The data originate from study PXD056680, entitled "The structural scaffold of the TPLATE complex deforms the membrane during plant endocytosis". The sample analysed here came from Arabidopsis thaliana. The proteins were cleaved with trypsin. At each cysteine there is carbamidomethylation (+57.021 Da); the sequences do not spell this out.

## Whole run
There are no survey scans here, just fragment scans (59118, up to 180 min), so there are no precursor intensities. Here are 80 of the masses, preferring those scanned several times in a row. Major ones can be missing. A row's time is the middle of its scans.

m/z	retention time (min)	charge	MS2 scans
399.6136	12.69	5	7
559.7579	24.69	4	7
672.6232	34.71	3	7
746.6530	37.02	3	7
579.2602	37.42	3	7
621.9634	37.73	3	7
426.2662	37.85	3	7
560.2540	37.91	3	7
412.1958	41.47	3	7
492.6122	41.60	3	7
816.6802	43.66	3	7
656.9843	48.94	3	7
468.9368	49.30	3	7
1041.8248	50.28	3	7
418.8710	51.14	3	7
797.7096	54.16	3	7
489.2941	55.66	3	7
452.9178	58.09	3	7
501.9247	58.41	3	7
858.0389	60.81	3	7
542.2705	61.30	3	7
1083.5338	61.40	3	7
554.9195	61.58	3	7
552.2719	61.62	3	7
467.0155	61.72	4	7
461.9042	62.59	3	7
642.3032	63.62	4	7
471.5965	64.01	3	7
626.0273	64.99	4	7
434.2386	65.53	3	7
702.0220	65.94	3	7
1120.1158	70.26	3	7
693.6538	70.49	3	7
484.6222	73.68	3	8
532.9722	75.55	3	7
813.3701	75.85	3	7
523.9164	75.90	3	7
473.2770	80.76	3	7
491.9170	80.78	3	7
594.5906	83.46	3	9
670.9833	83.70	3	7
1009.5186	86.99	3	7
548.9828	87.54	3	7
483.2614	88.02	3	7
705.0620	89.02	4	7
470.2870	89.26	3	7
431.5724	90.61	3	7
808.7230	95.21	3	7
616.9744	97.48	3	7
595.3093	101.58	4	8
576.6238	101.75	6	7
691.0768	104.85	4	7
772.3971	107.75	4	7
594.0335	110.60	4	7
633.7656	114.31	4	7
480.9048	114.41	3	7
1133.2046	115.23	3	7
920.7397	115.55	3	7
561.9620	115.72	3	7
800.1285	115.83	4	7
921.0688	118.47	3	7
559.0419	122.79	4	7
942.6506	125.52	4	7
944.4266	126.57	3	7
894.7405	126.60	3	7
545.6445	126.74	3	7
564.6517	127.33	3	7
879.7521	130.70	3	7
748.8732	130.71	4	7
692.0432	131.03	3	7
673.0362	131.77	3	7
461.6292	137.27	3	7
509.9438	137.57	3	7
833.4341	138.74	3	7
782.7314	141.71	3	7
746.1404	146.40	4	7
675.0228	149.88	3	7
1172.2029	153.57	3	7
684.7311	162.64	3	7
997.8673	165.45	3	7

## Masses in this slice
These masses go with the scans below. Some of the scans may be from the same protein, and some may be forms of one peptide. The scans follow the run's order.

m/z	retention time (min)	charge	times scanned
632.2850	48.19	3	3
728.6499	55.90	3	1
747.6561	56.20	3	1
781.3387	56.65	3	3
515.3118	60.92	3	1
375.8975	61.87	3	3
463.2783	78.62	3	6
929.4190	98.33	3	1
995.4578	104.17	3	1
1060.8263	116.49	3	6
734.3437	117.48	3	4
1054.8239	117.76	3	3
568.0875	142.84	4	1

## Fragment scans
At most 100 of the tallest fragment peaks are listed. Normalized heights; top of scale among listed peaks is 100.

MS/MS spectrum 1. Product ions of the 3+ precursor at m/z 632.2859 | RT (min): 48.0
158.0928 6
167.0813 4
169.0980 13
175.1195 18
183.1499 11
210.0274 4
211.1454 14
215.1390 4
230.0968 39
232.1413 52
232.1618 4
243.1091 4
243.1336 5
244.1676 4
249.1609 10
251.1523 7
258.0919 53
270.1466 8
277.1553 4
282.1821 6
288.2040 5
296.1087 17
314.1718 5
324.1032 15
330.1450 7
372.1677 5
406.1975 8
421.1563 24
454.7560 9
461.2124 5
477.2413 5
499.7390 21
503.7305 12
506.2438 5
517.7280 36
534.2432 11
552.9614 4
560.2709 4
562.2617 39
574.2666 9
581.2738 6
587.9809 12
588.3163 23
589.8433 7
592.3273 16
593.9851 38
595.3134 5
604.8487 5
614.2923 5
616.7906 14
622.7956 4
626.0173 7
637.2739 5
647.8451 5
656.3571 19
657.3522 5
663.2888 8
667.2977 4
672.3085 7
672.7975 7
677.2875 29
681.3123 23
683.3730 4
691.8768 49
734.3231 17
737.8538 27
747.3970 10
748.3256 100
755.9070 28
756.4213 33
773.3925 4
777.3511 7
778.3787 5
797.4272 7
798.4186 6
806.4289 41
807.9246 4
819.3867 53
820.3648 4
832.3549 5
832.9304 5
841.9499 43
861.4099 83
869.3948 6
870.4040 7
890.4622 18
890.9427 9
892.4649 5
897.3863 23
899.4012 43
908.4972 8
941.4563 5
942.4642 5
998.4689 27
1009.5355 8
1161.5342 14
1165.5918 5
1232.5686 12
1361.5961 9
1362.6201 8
Proposed sequence: PCYIEAYHLADTNDGR
How sure: 99%
Protein: Protein TPLATE (TPLATE, F4J8D3)
Annotated peaks: y7 748.33; y8 861.41; y14++ 819.39; b2 258.09; y2 232.14; y15++ 899.40; y5 562.26; a2 230.10; b8++ 517.73; y6 677.29; y13++ 737.85; y9 998.47; b3 421.16; y12++ 681.31; b7 897.39; y9++ 499.74; y1 175.12; int CY-CO 296.11; b6 734.32; int CY 324.10; y10 1161.53; y11++ 616.79; y11 1232.57; b4 534.24; int YI-CO 249.16; b9++ 574.27; b5 663.29; int YIE 406.20; y12-H2O++ 672.31; int HL 251.15; y3-NH3 330.15; y12-NH3++ 672.80; y10++ 581.27; y1-NH3 158.09; a7 869.39; int IEA 314.17; b14++ 832.35; y4 461.21; int IE 243.13; int AYH 372.17; a4 506.24; b11++ 667.30; int YI 277.16; int IE-CO 215.14

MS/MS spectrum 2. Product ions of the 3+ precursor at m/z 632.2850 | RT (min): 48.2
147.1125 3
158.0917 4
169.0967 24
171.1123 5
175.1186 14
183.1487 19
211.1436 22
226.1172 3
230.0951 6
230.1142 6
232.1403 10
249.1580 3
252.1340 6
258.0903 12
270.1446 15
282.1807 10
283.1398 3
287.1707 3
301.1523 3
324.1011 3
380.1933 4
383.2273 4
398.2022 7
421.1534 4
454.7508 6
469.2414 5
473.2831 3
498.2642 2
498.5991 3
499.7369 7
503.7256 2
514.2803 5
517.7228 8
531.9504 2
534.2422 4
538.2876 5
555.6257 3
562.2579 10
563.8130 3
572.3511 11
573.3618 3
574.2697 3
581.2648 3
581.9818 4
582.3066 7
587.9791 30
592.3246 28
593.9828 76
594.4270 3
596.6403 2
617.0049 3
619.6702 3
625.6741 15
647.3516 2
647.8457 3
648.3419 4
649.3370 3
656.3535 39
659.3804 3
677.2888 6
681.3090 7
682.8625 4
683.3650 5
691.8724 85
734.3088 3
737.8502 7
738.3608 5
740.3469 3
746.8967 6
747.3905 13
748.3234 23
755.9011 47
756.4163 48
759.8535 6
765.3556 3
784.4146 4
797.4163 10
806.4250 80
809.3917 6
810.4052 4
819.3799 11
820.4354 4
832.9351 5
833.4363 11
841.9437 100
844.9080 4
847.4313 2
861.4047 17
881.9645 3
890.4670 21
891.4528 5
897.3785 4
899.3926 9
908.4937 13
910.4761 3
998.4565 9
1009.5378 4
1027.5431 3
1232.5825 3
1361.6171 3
The same precursor as scan 1 and at about the same time. Recurring here: that scan's y9, y9++, y10++, y11, y12++, y13++, y14++ and y15++.
Proposed sequence: PCYIEAYHLADTNDGR
How sure: 99%
Protein: Protein TPLATE (TPLATE, F4J8D3)
Annotated peaks: y7 748.32; y8 861.40; y1 175.12; b2 258.09; y14++ 819.38; y5 562.26; y2 232.14; y15++ 899.39; y9 998.46; b8++ 517.72; y13++ 737.85; y9++ 499.74; y12++ 681.31; y6 677.29; a2 230.10; b7 897.38; b3 421.15; y1-NH3 158.09; b4 534.24; b6 734.31; y12 1361.62; b9++ 574.27; y10++ 581.26; y11 1232.58

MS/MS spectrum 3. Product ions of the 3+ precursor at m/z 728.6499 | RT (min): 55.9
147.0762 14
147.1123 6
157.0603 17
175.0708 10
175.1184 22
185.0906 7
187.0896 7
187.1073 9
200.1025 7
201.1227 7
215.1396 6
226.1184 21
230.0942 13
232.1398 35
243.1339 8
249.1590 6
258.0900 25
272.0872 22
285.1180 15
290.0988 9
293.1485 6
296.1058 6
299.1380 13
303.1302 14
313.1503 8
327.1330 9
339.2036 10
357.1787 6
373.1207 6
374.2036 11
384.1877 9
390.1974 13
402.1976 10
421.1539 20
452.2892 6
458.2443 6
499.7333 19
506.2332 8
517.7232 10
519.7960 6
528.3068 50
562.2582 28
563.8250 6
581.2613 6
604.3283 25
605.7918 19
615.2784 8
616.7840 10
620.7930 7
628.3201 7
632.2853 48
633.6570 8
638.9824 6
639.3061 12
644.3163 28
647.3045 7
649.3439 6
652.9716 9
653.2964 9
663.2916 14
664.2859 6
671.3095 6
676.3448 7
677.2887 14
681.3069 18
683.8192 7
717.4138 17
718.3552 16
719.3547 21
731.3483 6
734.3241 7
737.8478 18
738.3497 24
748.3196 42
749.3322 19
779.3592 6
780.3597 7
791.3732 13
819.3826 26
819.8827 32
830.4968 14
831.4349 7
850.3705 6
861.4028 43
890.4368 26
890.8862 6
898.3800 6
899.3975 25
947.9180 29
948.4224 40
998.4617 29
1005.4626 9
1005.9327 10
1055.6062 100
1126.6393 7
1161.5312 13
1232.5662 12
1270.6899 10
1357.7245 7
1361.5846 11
Compared with scan 1, the neutral mass is about 289.09 Da heavier. The peaks in common include scan 1's y10, y10++, y11, y11++, y12++, y13++, y14++ and y15++.
Proposed sequence: SSDPCYIEAYHLADTNDGR
How sure: 99%
Protein: Protein TPLATE (TPLATE, F4J8D3)
Annotated peaks: y16+++ 632.29; y8 861.40; y7 748.32; y16++ 13C 948.42; y2 232.14; y14++ 13C 819.88; y16++ 947.92; y9 998.46; y5 562.26; y14++ 819.38; y15++ 899.40; y13++ 13C 738.35; b3-H2O 272.09; y1 175.12; int PCY 421.15; y9++ 499.73; y13++ 737.85; y12++ 681.31; b2-H2O 157.06; y6 677.29; a2 147.08; y10 1161.53; y11 1232.57; y12 1361.58; b2 175.07; y11++ 616.78; b3 290.10; y15-NH3++ 890.89; y10++ 581.26

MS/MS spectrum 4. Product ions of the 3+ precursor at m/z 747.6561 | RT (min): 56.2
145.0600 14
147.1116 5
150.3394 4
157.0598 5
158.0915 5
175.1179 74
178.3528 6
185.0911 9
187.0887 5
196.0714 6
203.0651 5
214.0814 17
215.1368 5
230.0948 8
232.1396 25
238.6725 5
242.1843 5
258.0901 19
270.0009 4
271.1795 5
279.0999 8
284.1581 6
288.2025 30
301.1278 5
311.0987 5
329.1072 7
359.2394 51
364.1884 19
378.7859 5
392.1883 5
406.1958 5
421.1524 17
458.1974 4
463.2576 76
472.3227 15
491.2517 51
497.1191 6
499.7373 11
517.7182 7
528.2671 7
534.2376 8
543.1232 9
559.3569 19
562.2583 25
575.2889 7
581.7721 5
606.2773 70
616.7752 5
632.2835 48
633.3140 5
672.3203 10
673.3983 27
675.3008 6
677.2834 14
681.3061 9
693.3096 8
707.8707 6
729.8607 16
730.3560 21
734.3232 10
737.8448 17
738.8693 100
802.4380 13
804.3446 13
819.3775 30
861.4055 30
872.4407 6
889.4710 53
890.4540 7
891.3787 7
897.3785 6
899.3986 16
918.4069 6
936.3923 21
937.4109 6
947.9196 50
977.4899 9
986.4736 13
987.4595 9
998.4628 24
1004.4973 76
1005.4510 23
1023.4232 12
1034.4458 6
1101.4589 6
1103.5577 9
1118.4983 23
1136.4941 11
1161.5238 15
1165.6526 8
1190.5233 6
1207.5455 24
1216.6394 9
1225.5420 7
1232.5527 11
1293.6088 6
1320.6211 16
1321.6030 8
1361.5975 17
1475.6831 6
Compared with scan 3, this peptide measures about 57.02 Da heavier. Shared peaks include scan 3's y11, y11++, y12, y12++, y13++, y14++, y15++ and y16++.
Proposed sequence: GSSDPCYIEAYHLADTNDGR
How sure: 99%
Protein: Protein TPLATE (TPLATE, F4J8D3)
Annotated peaks: y1 175.12; y16++ 947.92; y8 861.41; y14++ 819.38; y2 232.14; y5 562.26; y9 998.46; y13++ 737.84; y12 1361.60; b3-H2O 214.08; int PCY 421.15; y15++ 899.40; y10 1161.52; y6 677.28; b2 145.06; y9++ 499.74; y11 1232.55; y12++ 681.31; int PCYI 534.24; b4-H2O 329.11; y11++ 616.78; int YIE 406.20; y1-NH3 158.09

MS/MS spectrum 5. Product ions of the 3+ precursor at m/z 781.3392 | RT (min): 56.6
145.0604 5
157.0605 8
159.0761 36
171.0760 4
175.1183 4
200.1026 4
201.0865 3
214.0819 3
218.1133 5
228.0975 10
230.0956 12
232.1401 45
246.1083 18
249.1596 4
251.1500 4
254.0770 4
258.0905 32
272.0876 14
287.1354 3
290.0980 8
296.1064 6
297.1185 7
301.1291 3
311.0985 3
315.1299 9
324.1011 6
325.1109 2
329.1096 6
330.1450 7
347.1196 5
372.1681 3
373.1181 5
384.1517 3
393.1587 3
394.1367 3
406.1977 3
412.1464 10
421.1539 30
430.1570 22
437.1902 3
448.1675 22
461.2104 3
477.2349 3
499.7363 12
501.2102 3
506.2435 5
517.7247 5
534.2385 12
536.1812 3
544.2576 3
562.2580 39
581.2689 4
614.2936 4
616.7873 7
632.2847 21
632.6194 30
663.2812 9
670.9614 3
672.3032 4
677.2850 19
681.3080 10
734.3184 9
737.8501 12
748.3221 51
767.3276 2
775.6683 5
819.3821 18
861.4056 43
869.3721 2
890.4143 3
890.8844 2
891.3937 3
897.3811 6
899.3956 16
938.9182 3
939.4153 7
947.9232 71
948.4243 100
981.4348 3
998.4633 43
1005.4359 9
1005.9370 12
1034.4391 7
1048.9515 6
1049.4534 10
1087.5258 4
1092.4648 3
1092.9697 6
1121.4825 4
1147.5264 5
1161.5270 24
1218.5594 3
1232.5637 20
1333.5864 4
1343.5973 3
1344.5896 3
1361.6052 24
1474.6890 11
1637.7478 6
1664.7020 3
Relative to scan 4, this peptide measures about 101.05 Da heavier. The peaks in common include that scan's y11, y11++, y12, y12++, y13++, y14++, y15++ and y16++. Moved by the same mass: that scan's b2 to 246.11 (b3 here).
Proposed sequence: TGSSDPCYIEAYHLADTNDGR
How sure: 99%
Protein: Protein TPLATE (TPLATE, F4J8D3)
Annotated peaks: y16++ 13C 948.42; y16++ 947.92; y7 748.32; y2 232.14; y8 861.41; y9 998.46; y5 562.26; b2 159.08; int PC 258.09; int PCY 421.15; y10 1161.53; y12 1361.61; b5-H2O 430.16; b5 448.17; y11 1232.56; y6 677.29; y14++ 819.38; b3 246.11; y15++ 899.40; int SSD-H2O 272.09; y9++ 499.74; y13++ 737.85; y17++ 13C 1005.94; int PC-CO 230.10; int PCYI 534.24; y13 1474.69; y12++ 681.31; y18++ 13C 1049.45; b3-H2O 228.10; b4-H2O 315.13; int PCYIEA 734.32; y17++ 1005.44; int PCYIE 663.28; int SSD 290.10; y11++ 616.79; y16-NH3++ 939.42; y14 1637.75; int CY 324.10; y18++ 1048.95; int CY-CO 296.11; y19++ 13C 1092.97; int GSSD 347.12; a3 218.11; int DPC 373.12; int GS 145.06; prec-NH3+++ 775.67; int HL 251.15; y10++ 581.27; y12-H2O++ 672.30; y1 175.12; y9-NH3 981.43; y4 461.21; int YH 301.13; int EA 201.09; int AYH 372.17; y16-H2O++ 938.92; y12-NH3 1344.59; b16++ 13C 891.39; y19++ 1092.46; int YIEA 477.23; y12-H2O 1343.60; int YIE 406.20; int DPCY 536.18; int EAYH 501.21; b16++ 890.88

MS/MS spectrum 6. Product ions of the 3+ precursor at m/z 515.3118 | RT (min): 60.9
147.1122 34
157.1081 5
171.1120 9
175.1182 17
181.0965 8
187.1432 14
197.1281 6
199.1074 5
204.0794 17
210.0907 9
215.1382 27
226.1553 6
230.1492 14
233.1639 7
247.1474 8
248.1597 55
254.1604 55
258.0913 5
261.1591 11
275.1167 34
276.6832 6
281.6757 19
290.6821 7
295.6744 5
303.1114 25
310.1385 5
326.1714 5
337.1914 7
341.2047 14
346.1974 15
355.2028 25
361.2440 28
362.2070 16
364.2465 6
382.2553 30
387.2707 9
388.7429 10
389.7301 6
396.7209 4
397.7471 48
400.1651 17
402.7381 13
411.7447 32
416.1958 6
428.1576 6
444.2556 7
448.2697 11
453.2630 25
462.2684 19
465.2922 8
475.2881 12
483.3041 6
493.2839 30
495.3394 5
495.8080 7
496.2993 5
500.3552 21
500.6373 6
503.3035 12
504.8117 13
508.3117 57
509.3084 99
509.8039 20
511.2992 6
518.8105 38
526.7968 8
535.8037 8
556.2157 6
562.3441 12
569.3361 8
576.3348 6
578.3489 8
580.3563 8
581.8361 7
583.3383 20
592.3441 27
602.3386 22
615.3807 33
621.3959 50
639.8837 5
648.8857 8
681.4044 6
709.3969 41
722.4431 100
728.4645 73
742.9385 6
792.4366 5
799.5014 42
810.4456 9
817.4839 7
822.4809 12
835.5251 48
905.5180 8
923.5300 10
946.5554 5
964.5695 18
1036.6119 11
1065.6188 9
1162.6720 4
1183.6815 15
Proposed sequence: RPKPTELTLFLTK
How sure: 99%
Protein: Protein TPLATE (TPLATE, F4J8D3)
Annotated peaks: y6 722.44; prec-H2O+++ 509.31; y4 508.31; y2 248.16; b2 254.16; y5 621.40; y7 835.53; b6 709.40; b9++ 518.81; y1 147.11; b7++ 411.74; b3 382.26; y3 361.24; int LT 215.14; b10++ 592.34; b8-H2O++ 453.26; b6++ 355.20; b10-H2O++ 583.34; b9-H2O++ 509.80; b5-H2O++ 281.68; b8++ 462.27; y8 964.57; int TLF 362.21; b6-H2O++ 346.20; b10 1183.68; int LT-CO 187.14; y2-H2O 230.15; b7-H2O++ 402.74; int LTLF 475.29; b7 822.48; b5-H2O 562.34; b9 1036.61; int LF 261.16; b8 923.53; y9 1065.62; int PT-CO 171.11; b5 580.36; b8-H2O 905.52; int PT-H2O 181.10; b11++ 648.89; int LF-CO 233.16; y10++ 581.84; b5++ 290.68; int PK 226.16; a6 681.40; b3-H2O 364.25; int LT-H2O 197.13; y8-H2O 946.56; b11-H2O++ 639.88; int PT 199.11; y10 1162.67

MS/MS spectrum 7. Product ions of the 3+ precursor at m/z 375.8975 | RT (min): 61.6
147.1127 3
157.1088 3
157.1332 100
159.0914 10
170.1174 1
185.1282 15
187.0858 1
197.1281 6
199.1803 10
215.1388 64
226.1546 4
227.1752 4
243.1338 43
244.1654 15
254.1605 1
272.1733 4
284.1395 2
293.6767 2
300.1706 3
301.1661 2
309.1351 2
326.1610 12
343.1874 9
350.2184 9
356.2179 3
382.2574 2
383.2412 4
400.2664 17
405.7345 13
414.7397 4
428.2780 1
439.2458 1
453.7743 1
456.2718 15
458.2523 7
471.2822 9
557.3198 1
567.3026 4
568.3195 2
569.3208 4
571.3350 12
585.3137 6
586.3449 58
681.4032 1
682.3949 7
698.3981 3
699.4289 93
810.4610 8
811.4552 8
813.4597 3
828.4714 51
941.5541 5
Proposed sequence: AILELWRPK
How sure: 99%
Protein: Protein TPLATE (TPLATE, F4J8D3)
Annotated peaks: a2 157.13; y5 699.43; int LE-CO 215.14; y4 586.34; y6 828.47; int LE 243.13; y3 400.27; y2 244.17; b2 185.13; int LWR 456.27; y6-H2O++ 405.73; immonium W 159.09; int IL-CO 199.18; int WR 343.19; y5++ 350.22; y7++ 471.28; y6-H2O 810.46; int ELWR 585.31; y7 941.55; int LW-CO 272.17; y4-NH3 569.32; int IL 227.18; y3-NH3 383.24; y6++ 414.74; y2-H2O 226.15; int ILE 356.22; int LW 300.17; y1 147.11; y3-H2O 382.26; y4++ 293.68; int RP 254.16

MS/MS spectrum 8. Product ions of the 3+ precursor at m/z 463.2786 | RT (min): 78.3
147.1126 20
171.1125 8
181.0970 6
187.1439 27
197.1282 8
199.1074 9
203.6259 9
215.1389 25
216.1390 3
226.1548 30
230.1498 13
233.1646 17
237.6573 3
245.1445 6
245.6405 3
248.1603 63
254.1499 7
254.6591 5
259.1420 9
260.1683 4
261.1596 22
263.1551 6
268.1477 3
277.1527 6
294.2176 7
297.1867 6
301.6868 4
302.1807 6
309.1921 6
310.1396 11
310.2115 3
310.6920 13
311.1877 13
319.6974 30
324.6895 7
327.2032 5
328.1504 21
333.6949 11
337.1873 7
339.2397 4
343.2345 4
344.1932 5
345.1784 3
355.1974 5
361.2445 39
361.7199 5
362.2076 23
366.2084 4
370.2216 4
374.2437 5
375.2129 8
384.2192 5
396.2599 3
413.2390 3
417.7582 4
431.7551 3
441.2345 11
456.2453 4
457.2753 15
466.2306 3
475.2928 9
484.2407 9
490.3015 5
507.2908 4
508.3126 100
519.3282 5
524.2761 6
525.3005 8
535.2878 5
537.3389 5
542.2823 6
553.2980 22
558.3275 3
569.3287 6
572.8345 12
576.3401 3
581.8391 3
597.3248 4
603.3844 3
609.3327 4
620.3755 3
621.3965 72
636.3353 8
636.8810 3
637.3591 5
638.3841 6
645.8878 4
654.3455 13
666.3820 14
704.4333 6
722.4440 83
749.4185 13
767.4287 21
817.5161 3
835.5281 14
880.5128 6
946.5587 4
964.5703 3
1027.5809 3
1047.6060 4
Compared with scan 6, this peptide measures about 156.10 Da lighter. Shared peaks include scan 6's y2, y3, y4, y5, y6, y7, y8 and y10++. Shifted by that mass, divided by the ion's charge: scan 6's b3 to 226.15 (b2 here), b6 to 553.30 (b5 here), b6++ to 277.15 (b5++ here), b7 to 666.38 (b6 here), b7++ to 333.69 (b6++ here).
Proposed sequence: PKPTELTLFLTK
How sure: 98%
Protein: Protein TPLATE (TPLATE, F4J8D3)
Annotated peaks: y4 508.31; y6 722.44; y5 621.40; y2 248.16; y3 361.24; b2 226.15; int LT-CO 187.14; int LT 215.14; int TLF 362.21; int LF 261.16; b5 553.30; b7 767.43; int PTE 328.15; y1 147.11; int LF-CO 233.16; prec-H2O+++ 457.28; b6 666.38; y7 835.53; b7-H2O 749.42; y2-H2O 230.15; y10-H2O++ 572.83; int PTE-H2O 310.14; int PTEL 441.23; b6++ 333.69; int PT 199.11; b4-H2O++ 203.63; int LTLF 475.29; int PT-CO 171.11; b7-H2O++ 375.21; a5 525.30; int LT-H2O 197.13; b6-H2O++ 324.69; int PT-H2O 181.10; b8 880.51; a6 638.38; b5++ 277.15; int PTELT 542.28; y6-H2O 704.43; int KPT-H2O 309.19; y4-H2O 490.30; b5-H2O 535.29; int LFL 374.24; int KPT 327.20; b7++ 384.22; y4++ 254.66; int KPTE 456.25; y9-H2O 1047.61; y3-H2O 343.23; y8-H2O 946.56; y11++ 645.89; b9 1027.58; y7-H2O 817.52; b8-H2O++ 431.76; y10++ 581.84; b5-H2O++ 268.15; y11-H2O++ 636.88; y8 964.57; y5-H2O 603.38

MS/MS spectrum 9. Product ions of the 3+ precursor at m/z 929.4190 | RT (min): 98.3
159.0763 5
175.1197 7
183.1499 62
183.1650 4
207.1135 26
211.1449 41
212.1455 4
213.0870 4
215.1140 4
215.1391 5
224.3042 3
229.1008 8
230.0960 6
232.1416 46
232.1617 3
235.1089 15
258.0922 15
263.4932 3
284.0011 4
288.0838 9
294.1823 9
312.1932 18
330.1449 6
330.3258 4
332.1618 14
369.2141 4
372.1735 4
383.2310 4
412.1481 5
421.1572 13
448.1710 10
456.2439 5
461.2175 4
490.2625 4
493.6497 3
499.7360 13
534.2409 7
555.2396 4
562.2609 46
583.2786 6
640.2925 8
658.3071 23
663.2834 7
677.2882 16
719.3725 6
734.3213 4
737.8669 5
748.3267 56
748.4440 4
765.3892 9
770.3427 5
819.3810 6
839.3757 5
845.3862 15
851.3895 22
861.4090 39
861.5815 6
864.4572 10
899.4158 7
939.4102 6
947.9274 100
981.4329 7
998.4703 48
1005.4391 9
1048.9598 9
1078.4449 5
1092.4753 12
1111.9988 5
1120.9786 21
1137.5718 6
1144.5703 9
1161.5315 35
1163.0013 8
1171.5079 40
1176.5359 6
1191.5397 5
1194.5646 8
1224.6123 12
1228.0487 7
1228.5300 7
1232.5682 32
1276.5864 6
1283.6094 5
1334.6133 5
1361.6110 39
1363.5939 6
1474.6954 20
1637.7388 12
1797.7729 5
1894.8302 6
Compared with scan 5, the neutral mass is about 444.24 Da heavier. The peaks in common include scan 5's y11, y12, y13, y14++, y16++, y17++, y18++ and y19++.
Proposed sequence: AYPLTGSSDPCYIEAYHLADTNDGR
How sure: 99%
Protein: Protein TPLATE (TPLATE, F4J8D3)
Annotated peaks: y16++ 947.93; int PL-CO 183.15; y7 748.33; y9 998.47; y2 232.14; y5 562.26; int PL 211.14; y21++ 1171.51; y12 1361.61; y8 861.41; y10 1161.53; y11 1232.57; a2 207.11; y23+++ 851.39; y20++ 1120.98; y13 1474.70; int PLT 312.19; y6 677.29; b2 235.11; int PC 258.09; b3 332.16; int PCY 421.16; y9++ 499.74; y19++ 1092.48; y17++ 1005.44; int PLT-H2O 294.18; y18++ 1048.96; y21-NH3++ 1163.00; y22++ 1228.05; y1 175.12; int PCYIE 663.28; y9-NH3 981.43; int PCYI 534.24; y16 1894.83; y3-NH3 330.14; y16-NH3++ 939.41; y23++ 1276.59; y14++ 819.38; int PC-CO 230.10; int LT 215.14; int PLTGS 456.24; int TG 159.08; int PCYIEA 734.32; int PLTG 369.21; y2-NH3 215.11; int DP 213.09; y4 461.22

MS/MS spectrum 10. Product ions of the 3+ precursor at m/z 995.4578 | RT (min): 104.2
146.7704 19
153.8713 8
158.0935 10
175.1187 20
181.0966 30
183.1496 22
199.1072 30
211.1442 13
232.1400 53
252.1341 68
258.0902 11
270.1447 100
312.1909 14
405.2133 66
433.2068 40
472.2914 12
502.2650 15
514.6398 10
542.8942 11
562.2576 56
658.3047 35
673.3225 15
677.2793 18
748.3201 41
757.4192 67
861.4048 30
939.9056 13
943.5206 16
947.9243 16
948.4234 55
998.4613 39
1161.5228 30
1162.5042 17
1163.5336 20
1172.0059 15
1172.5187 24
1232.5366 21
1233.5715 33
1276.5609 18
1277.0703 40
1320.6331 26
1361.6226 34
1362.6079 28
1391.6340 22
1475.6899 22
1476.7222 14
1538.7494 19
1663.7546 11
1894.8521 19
Compared with scan 9, this peptide measures about 198.12 Da heavier. The peaks in common include that scan's y6, y7, y8, y9, y10, y16, y16++ and y23++.
Proposed sequence: PTAYPLTGSSDPCYIEAYHLADTNDGR
How sure: 90%
Protein: Protein TPLATE (TPLATE, F4J8D3)
Annotated peaks: b3 270.14; b3-H2O 252.13; a4 405.21; y5 562.26; y2 232.14; y7 748.32; b4 433.21; y23++ 13C 1277.07; y9 998.46; b2 199.11; b2-H2O 181.10; y10 1161.52; y8 861.40; int PL-CO 183.15; y1 175.12; y16 1894.85; y23++ 1276.56; y6 677.28; y21-H2O++ 1162.50; y16++ 947.92; int PLT 312.19; int PL 211.14; int PC 258.09; y1-NH3 158.09

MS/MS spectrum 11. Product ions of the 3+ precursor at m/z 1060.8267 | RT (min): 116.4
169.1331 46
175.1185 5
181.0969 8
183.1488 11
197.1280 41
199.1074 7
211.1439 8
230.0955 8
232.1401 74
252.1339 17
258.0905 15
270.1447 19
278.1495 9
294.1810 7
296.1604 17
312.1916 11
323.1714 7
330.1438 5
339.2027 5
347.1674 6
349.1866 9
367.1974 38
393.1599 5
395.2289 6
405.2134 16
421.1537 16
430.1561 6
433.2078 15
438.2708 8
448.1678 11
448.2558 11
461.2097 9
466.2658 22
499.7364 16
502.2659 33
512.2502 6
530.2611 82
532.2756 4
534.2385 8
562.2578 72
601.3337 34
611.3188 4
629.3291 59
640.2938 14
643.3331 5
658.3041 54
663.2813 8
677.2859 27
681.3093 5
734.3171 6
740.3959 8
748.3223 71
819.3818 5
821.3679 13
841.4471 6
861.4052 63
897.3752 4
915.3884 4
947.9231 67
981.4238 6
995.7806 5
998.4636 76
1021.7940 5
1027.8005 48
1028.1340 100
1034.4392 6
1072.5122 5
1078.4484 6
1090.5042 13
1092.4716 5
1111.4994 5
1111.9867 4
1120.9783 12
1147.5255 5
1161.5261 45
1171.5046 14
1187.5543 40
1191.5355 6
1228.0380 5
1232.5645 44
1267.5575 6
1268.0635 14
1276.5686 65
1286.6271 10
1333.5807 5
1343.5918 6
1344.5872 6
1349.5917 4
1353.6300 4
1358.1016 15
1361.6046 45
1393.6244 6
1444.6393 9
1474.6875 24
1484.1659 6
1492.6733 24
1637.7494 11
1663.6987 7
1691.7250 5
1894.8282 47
Compared with scan 10, this peptide measures about 196.11 Da heavier. The peaks in common include scan 10's y6, y7, y8, y9, y10, y16, y16++ and y23++. Shifted by that mass: that scan's b4 to 629.33 (b6 here).
Proposed sequence: VPPTAYPLTGSSDPCYIEAYHLADTNDGR
How sure: 99%
Protein: Protein TPLATE (TPLATE, F4J8D3)
Annotated peaks: y28+++ 13C 1028.13; int PPTAY 530.26; y9 998.46; y2 232.14; y5 562.26; y7 748.32; y16++ 947.92; y23++ 1276.57; y8 861.41; b6 629.33; y28+++ 1027.80; y16 1894.83; a2 169.13; y12 1361.60; y10 1161.53; y11 1232.56; b2 197.13; int PPTA 367.20; a6 601.33; y6 677.29; y27++ 1492.67; y13 1474.69; b5 466.27; int PTA 270.14; int PPT 296.16; int PTA-H2O 252.13; y9++ 499.74; int PCY 421.15; int PTAY 433.21; y24++ 1358.10; int PC 258.09; y23-NH3++ 1268.06; y21++ 1171.50; y20++ 1120.98; int PL-CO 183.15; int PLT 312.19; b5-H2O 448.26; y14 1637.75; b13 1286.63; int PPT-H2O 278.15; y4 461.21; a5 438.27; int PT-H2O 181.10; int PL 211.14; int PCYIE 663.28; int PC-CO 230.10; int PCYI 534.24; int PT 199.11; b3 294.18; y27-NH3++ 1484.17; b4 395.23; y3 347.17; y12-NH3 1344.59; y12-H2O 1343.59; y25++ 1393.62; int PCYIEA 734.32; y23-H2O++ 1267.56; y1 175.12; y12++ 681.31; y19++ 1092.47; y14++ 819.38; y22++ 1228.04; y3-NH3 330.14; b6-H2O 611.32; y24-NH3++ 1349.59

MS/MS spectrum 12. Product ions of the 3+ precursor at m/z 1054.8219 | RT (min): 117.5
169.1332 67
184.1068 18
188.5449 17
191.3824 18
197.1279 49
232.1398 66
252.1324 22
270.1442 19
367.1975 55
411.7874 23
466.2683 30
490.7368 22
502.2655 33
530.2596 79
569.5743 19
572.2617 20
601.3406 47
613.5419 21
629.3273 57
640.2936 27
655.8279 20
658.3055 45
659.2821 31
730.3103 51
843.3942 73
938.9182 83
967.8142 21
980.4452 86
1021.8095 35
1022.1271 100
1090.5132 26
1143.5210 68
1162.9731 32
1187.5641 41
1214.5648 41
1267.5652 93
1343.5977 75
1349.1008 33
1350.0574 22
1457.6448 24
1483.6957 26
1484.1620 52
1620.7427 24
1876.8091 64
Proposed sequence: VPPTAYPLTGSSDPCYIEAYHLAD(-h2o)TNDGR
How sure: 15%
Other candidates: VPPTAYPLTGSSDPCYIEAYHLADTND(-h2o)GR (confidence 15%); VPPTAYPLTGSSDPCYIEAYHLADT(-h2o)NDGR (confidence 5%)
The fragments leave the site open.
Protein: Protein TPLATE (TPLATE, F4J8D3), if the peptide is right
Annotated peaks (best match): y23++ 1267.57; y9 980.45; y16++ 938.92; int PPTAY 530.26; y12 1343.60; y8 843.39; y10 1143.52; a2 169.13; y2 232.14; y16 1876.81; b6 629.33; int PPTA 367.20; y7 730.31; b2 197.13; y11 1214.56; y24++ 1349.10; y6 659.28; b5 466.27; b27-NH3++ 1457.64; int PTA-H2O 252.13; y9++ 490.74; y10++ 572.26; int PTA 270.14

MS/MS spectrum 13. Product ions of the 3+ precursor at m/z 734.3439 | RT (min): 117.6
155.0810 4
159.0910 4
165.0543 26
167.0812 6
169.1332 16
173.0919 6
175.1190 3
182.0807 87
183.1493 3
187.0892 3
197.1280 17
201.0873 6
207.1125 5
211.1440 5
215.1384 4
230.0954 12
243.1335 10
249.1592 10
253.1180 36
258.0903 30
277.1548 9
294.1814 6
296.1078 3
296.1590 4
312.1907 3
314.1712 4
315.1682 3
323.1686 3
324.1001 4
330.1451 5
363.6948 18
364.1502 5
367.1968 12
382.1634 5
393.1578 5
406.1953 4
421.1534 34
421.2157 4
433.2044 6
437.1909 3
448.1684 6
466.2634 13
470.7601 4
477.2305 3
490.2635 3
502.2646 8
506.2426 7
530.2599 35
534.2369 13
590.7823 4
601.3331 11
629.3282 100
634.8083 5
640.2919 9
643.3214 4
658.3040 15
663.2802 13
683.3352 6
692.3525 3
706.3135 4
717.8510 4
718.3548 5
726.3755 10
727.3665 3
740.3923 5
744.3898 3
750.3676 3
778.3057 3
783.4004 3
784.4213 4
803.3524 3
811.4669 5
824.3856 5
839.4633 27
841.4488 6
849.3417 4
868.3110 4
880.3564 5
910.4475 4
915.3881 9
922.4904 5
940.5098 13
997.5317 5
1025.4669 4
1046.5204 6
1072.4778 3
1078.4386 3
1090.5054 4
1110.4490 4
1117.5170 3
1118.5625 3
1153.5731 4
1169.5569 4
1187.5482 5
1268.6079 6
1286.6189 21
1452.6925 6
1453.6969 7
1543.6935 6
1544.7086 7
Relative to scan 11, the neutral mass is about 979.45 Da lighter. Shared peaks include that scan's b2, b3, b5, b6 and b13. Shifted by that mass: scan 11's y10 to 182.08 (y1 here), y11 to 253.12 (y2 here), y12 to 382.16 (y3 here), y14 to 658.30 (y5 here), y16 to 915.39 (y7 here).
Proposed sequence: VPPTAYPLTGSSDPCYIEAY
How sure: 99%
Protein: Protein TPLATE (TPLATE, F4J8D3)
Annotated peaks: b6 629.33; y1 182.08; y2 253.12; int PPTAY 530.26; int PCY 421.15; int PC 258.09; b8 839.46; b13 1286.62; b2 197.13; a2 169.13; y5 658.30; b5 466.26; b9 940.51; int PCYI 534.24; int PCYIE 663.28; int PC-CO 230.10; int PPTA 367.20; a6 601.33; int YI-CO 249.16; b7 726.38; int IE 243.13; y7 915.39; y5-H2O 640.29; int YI 277.15; b15 13C 1544.71; b3 294.18; int EA 201.09; int TA 173.09; b15 1543.69; int PTAY 433.20; b13-H2O 1268.61; b10 997.53; int PL 211.14; y3-H2O 364.15; a8 811.47; y3 382.16; b9-H2O 922.49; int TA-H2O 155.08; b12-H2O 1153.57; int CY 324.10; int IEA 314.17; int YIE 406.20; int LT 215.14; int PPT 296.16; int PL-CO 183.15; int CY-CO 296.11; y4-H2O 477.23; int PLT 312.19

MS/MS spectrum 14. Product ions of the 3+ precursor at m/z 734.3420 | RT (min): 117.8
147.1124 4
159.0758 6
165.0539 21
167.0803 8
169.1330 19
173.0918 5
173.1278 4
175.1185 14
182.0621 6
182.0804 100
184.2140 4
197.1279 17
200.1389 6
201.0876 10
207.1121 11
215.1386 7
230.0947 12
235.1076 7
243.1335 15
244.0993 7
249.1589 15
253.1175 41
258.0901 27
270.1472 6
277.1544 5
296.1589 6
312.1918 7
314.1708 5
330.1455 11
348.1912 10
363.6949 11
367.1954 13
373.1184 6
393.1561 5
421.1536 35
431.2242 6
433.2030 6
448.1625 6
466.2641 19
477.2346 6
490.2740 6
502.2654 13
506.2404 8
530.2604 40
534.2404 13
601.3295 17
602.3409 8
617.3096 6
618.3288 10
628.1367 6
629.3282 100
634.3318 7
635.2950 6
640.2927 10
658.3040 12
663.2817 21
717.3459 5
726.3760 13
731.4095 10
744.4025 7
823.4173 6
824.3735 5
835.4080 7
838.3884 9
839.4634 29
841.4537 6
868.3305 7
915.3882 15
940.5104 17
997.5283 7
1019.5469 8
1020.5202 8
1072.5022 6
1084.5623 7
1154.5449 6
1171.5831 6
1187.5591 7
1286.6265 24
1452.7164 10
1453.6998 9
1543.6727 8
The same precursor as scan 13 and at about the same time. Shared peaks include that scan's b8, b9, b10, b13, y1, y2, y5 and y7.
Proposed sequence: VPPTAYPLTGSSDPCYIEAY
How sure: 99%
Protein: Protein TPLATE (TPLATE, F4J8D3)
Annotated peaks: b6 629.33; y1 182.08; y2 253.12; int PPTAY 530.26; int PCY 421.15; b8 839.46; int PC 258.09; b13 1286.63; int PCYIE 663.28; a2 169.13; b5 466.26; b9 940.51; a6 601.33; b2 197.13; int IE 243.13; y7 915.39; int YI-CO 249.16; b7 726.38; int PPTA 367.20; int PC-CO 230.09; y5 658.30; y5-H2O 640.29; int EA 201.09; b10 997.53; b11 1084.56; y2-H2O 235.11; int PLT 312.19; int LT 215.14; int TG 159.08; y4-H2O 477.23; int PPT 296.16; int DPC 373.12; int PTAY 433.20; int YI 277.15; int IEA 314.17; int TA 173.09

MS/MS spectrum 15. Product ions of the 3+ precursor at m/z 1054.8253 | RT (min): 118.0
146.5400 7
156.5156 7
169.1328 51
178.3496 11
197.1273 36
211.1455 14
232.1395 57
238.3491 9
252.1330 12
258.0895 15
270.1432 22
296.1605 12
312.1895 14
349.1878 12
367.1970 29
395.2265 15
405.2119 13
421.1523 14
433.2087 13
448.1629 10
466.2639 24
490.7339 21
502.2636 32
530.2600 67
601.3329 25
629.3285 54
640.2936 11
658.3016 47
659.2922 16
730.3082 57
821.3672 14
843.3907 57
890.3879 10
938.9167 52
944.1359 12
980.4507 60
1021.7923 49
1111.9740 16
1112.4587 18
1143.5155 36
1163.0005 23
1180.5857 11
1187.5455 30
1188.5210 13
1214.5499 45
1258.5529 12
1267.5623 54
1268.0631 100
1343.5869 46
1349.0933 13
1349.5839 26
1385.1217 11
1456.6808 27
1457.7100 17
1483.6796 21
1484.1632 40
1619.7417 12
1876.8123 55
Proposed sequence: VPPTAYPLTGSSDPCYIEAYHLAD(-h2o)TNDGR
How sure: 35%
Other candidates: VPPTAYPLTGSSDPCYIEAYHLADTND(-h2o)GR (confidence 35%); VPPTAYPLTGSSDPCYIEAYHLADT(-h2o)NDGR (confidence 15%)
The fragments leave the site open.
Protein: Protein TPLATE (TPLATE, F4J8D3)
Annotated peaks (best match): y23++ 13C 1268.06; int PPTAY 530.26; y9 980.45; y2 232.14; y8 843.39; y7 730.31; y16 1876.81; y23++ 1267.56; b6 629.33; y16++ 938.92; a2 169.13; y28+++ 1021.79; y12 1343.59; y11 1214.55; y10 1143.52; b2 197.13; int PPTA 367.20; y13 1456.68; y24++ 13C 1349.58; a6 601.33; b5 466.26; int PTA 270.14; y27++ 1483.68; y9++ 490.73; y20++ 1111.97; int PC 258.09; b4 395.23; int PCY 421.15; int PLT 312.19; int PL 211.15; int PTAY 433.21; y24++ 1349.09; y14 1619.74; y23-H2O++ 1258.55; int PTA-H2O 252.13; int PPT 296.16; y15++ 890.39

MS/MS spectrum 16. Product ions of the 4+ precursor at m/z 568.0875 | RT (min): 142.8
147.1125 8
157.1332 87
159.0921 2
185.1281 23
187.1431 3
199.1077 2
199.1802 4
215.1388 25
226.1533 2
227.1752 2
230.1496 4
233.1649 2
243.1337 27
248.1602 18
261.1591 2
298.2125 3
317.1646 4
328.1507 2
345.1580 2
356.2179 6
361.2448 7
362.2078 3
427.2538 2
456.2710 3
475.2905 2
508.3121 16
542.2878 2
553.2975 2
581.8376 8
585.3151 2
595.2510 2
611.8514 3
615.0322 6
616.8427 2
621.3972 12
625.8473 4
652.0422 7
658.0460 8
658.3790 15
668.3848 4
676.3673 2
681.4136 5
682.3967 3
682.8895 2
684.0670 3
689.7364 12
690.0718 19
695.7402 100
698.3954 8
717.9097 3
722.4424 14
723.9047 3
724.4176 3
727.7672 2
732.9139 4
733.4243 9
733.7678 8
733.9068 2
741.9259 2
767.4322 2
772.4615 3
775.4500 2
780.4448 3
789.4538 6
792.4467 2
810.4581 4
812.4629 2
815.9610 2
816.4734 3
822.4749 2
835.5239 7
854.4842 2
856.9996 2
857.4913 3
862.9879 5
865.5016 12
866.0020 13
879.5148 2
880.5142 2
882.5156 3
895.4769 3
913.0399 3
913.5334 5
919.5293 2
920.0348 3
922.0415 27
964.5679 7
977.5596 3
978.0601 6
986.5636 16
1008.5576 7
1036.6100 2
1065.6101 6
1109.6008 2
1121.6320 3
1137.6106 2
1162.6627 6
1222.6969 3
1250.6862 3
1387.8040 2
Against scan 6, this peptide measures about 725.41 Da heavier. Shared peaks include that scan's y4, y5, y6, y7, y8, y9, y10 and y10++. Moved by the same mass, divided by the ion's charge: that scan's b6++ to 717.91 (b12++ here).
Proposed sequence: AILELWRPKPTELTLFLTK
How sure: 99%
Protein: Protein TPLATE (TPLATE, F4J8D3)
Annotated peaks: y17+++ 695.74; a2 157.13; y15++ 922.04; int LE 243.13; int LT 215.14; b2 185.13; y2 248.16; y16++ 986.56; y4 508.31; y16+++ 13C 658.38; y6 722.44; y14++ 13C 866.00; y5 621.40; y14++ 865.50; y10++ 581.84; y16+++ 658.05; y1 147.11; y7 835.52; y3 361.24; y8 964.57; y15+++ 615.03; y10 1162.66; int ILE 356.22; y9 1065.61; y16-NH3++ 978.06; y15-NH3++ 913.53; int IL-CO 199.18; y2-H2O 230.15; b7 882.52; b3 298.21; int TLF 362.21; y13++ 772.46; b12++ 717.91; y16-H2O++ 977.56; int LT-CO 187.14; int LWR 456.27; y15-H2O++ 913.04; int IL 227.18; int LF 261.16; int PTE 328.15; int ELWR 585.32; int PT 199.11; int LTLF 475.29; int LF-CO 233.16; b4 427.25; b14-H2O++ 815.96; immonium W 159.09; y12 1387.80; int PK 226.15; int PKPTE 553.30

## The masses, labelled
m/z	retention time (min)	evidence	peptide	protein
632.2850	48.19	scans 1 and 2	PCYIEAYHLADTNDGR	TPLATE
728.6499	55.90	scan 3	SSDPCYIEAYHLADTNDGR	TPLATE
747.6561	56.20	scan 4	GSSDPCYIEAYHLADTNDGR	TPLATE
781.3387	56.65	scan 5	TGSSDPCYIEAYHLADTNDGR	TPLATE
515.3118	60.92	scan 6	RPKPTELTLFLTK	TPLATE
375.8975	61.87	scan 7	AILELWRPK	TPLATE
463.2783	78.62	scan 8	PKPTELTLFLTK	TPLATE
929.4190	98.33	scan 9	AYPLTGSSDPCYIEAYHLADTNDGR	TPLATE
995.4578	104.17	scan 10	PTAYPLTGSSDPCYIEAYHLADTNDGR	TPLATE
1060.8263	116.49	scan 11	VPPTAYPLTGSSDPCYIEAYHLADTNDGR	TPLATE
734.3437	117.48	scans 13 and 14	VPPTAYPLTGSSDPCYIEAY	TPLATE
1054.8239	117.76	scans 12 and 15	VPPTAYPLTGSSDPCYIEAYHLAD(-h2o)TNDGR (site uncertain)	TPLATE
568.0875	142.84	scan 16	AILELWRPKPTELTLFLTK	TPLATE

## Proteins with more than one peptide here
- Scans 1, 2, 3, 4, 5, 6, 7, 8, 9, 10, 11, 13, 14, 15 and 16: 12 peptides of Protein TPLATE (TPLATE, F4J8D3). These scans cover residues 738-756 and 765-793 of its 1176 residues. Scan 12 may belong here too.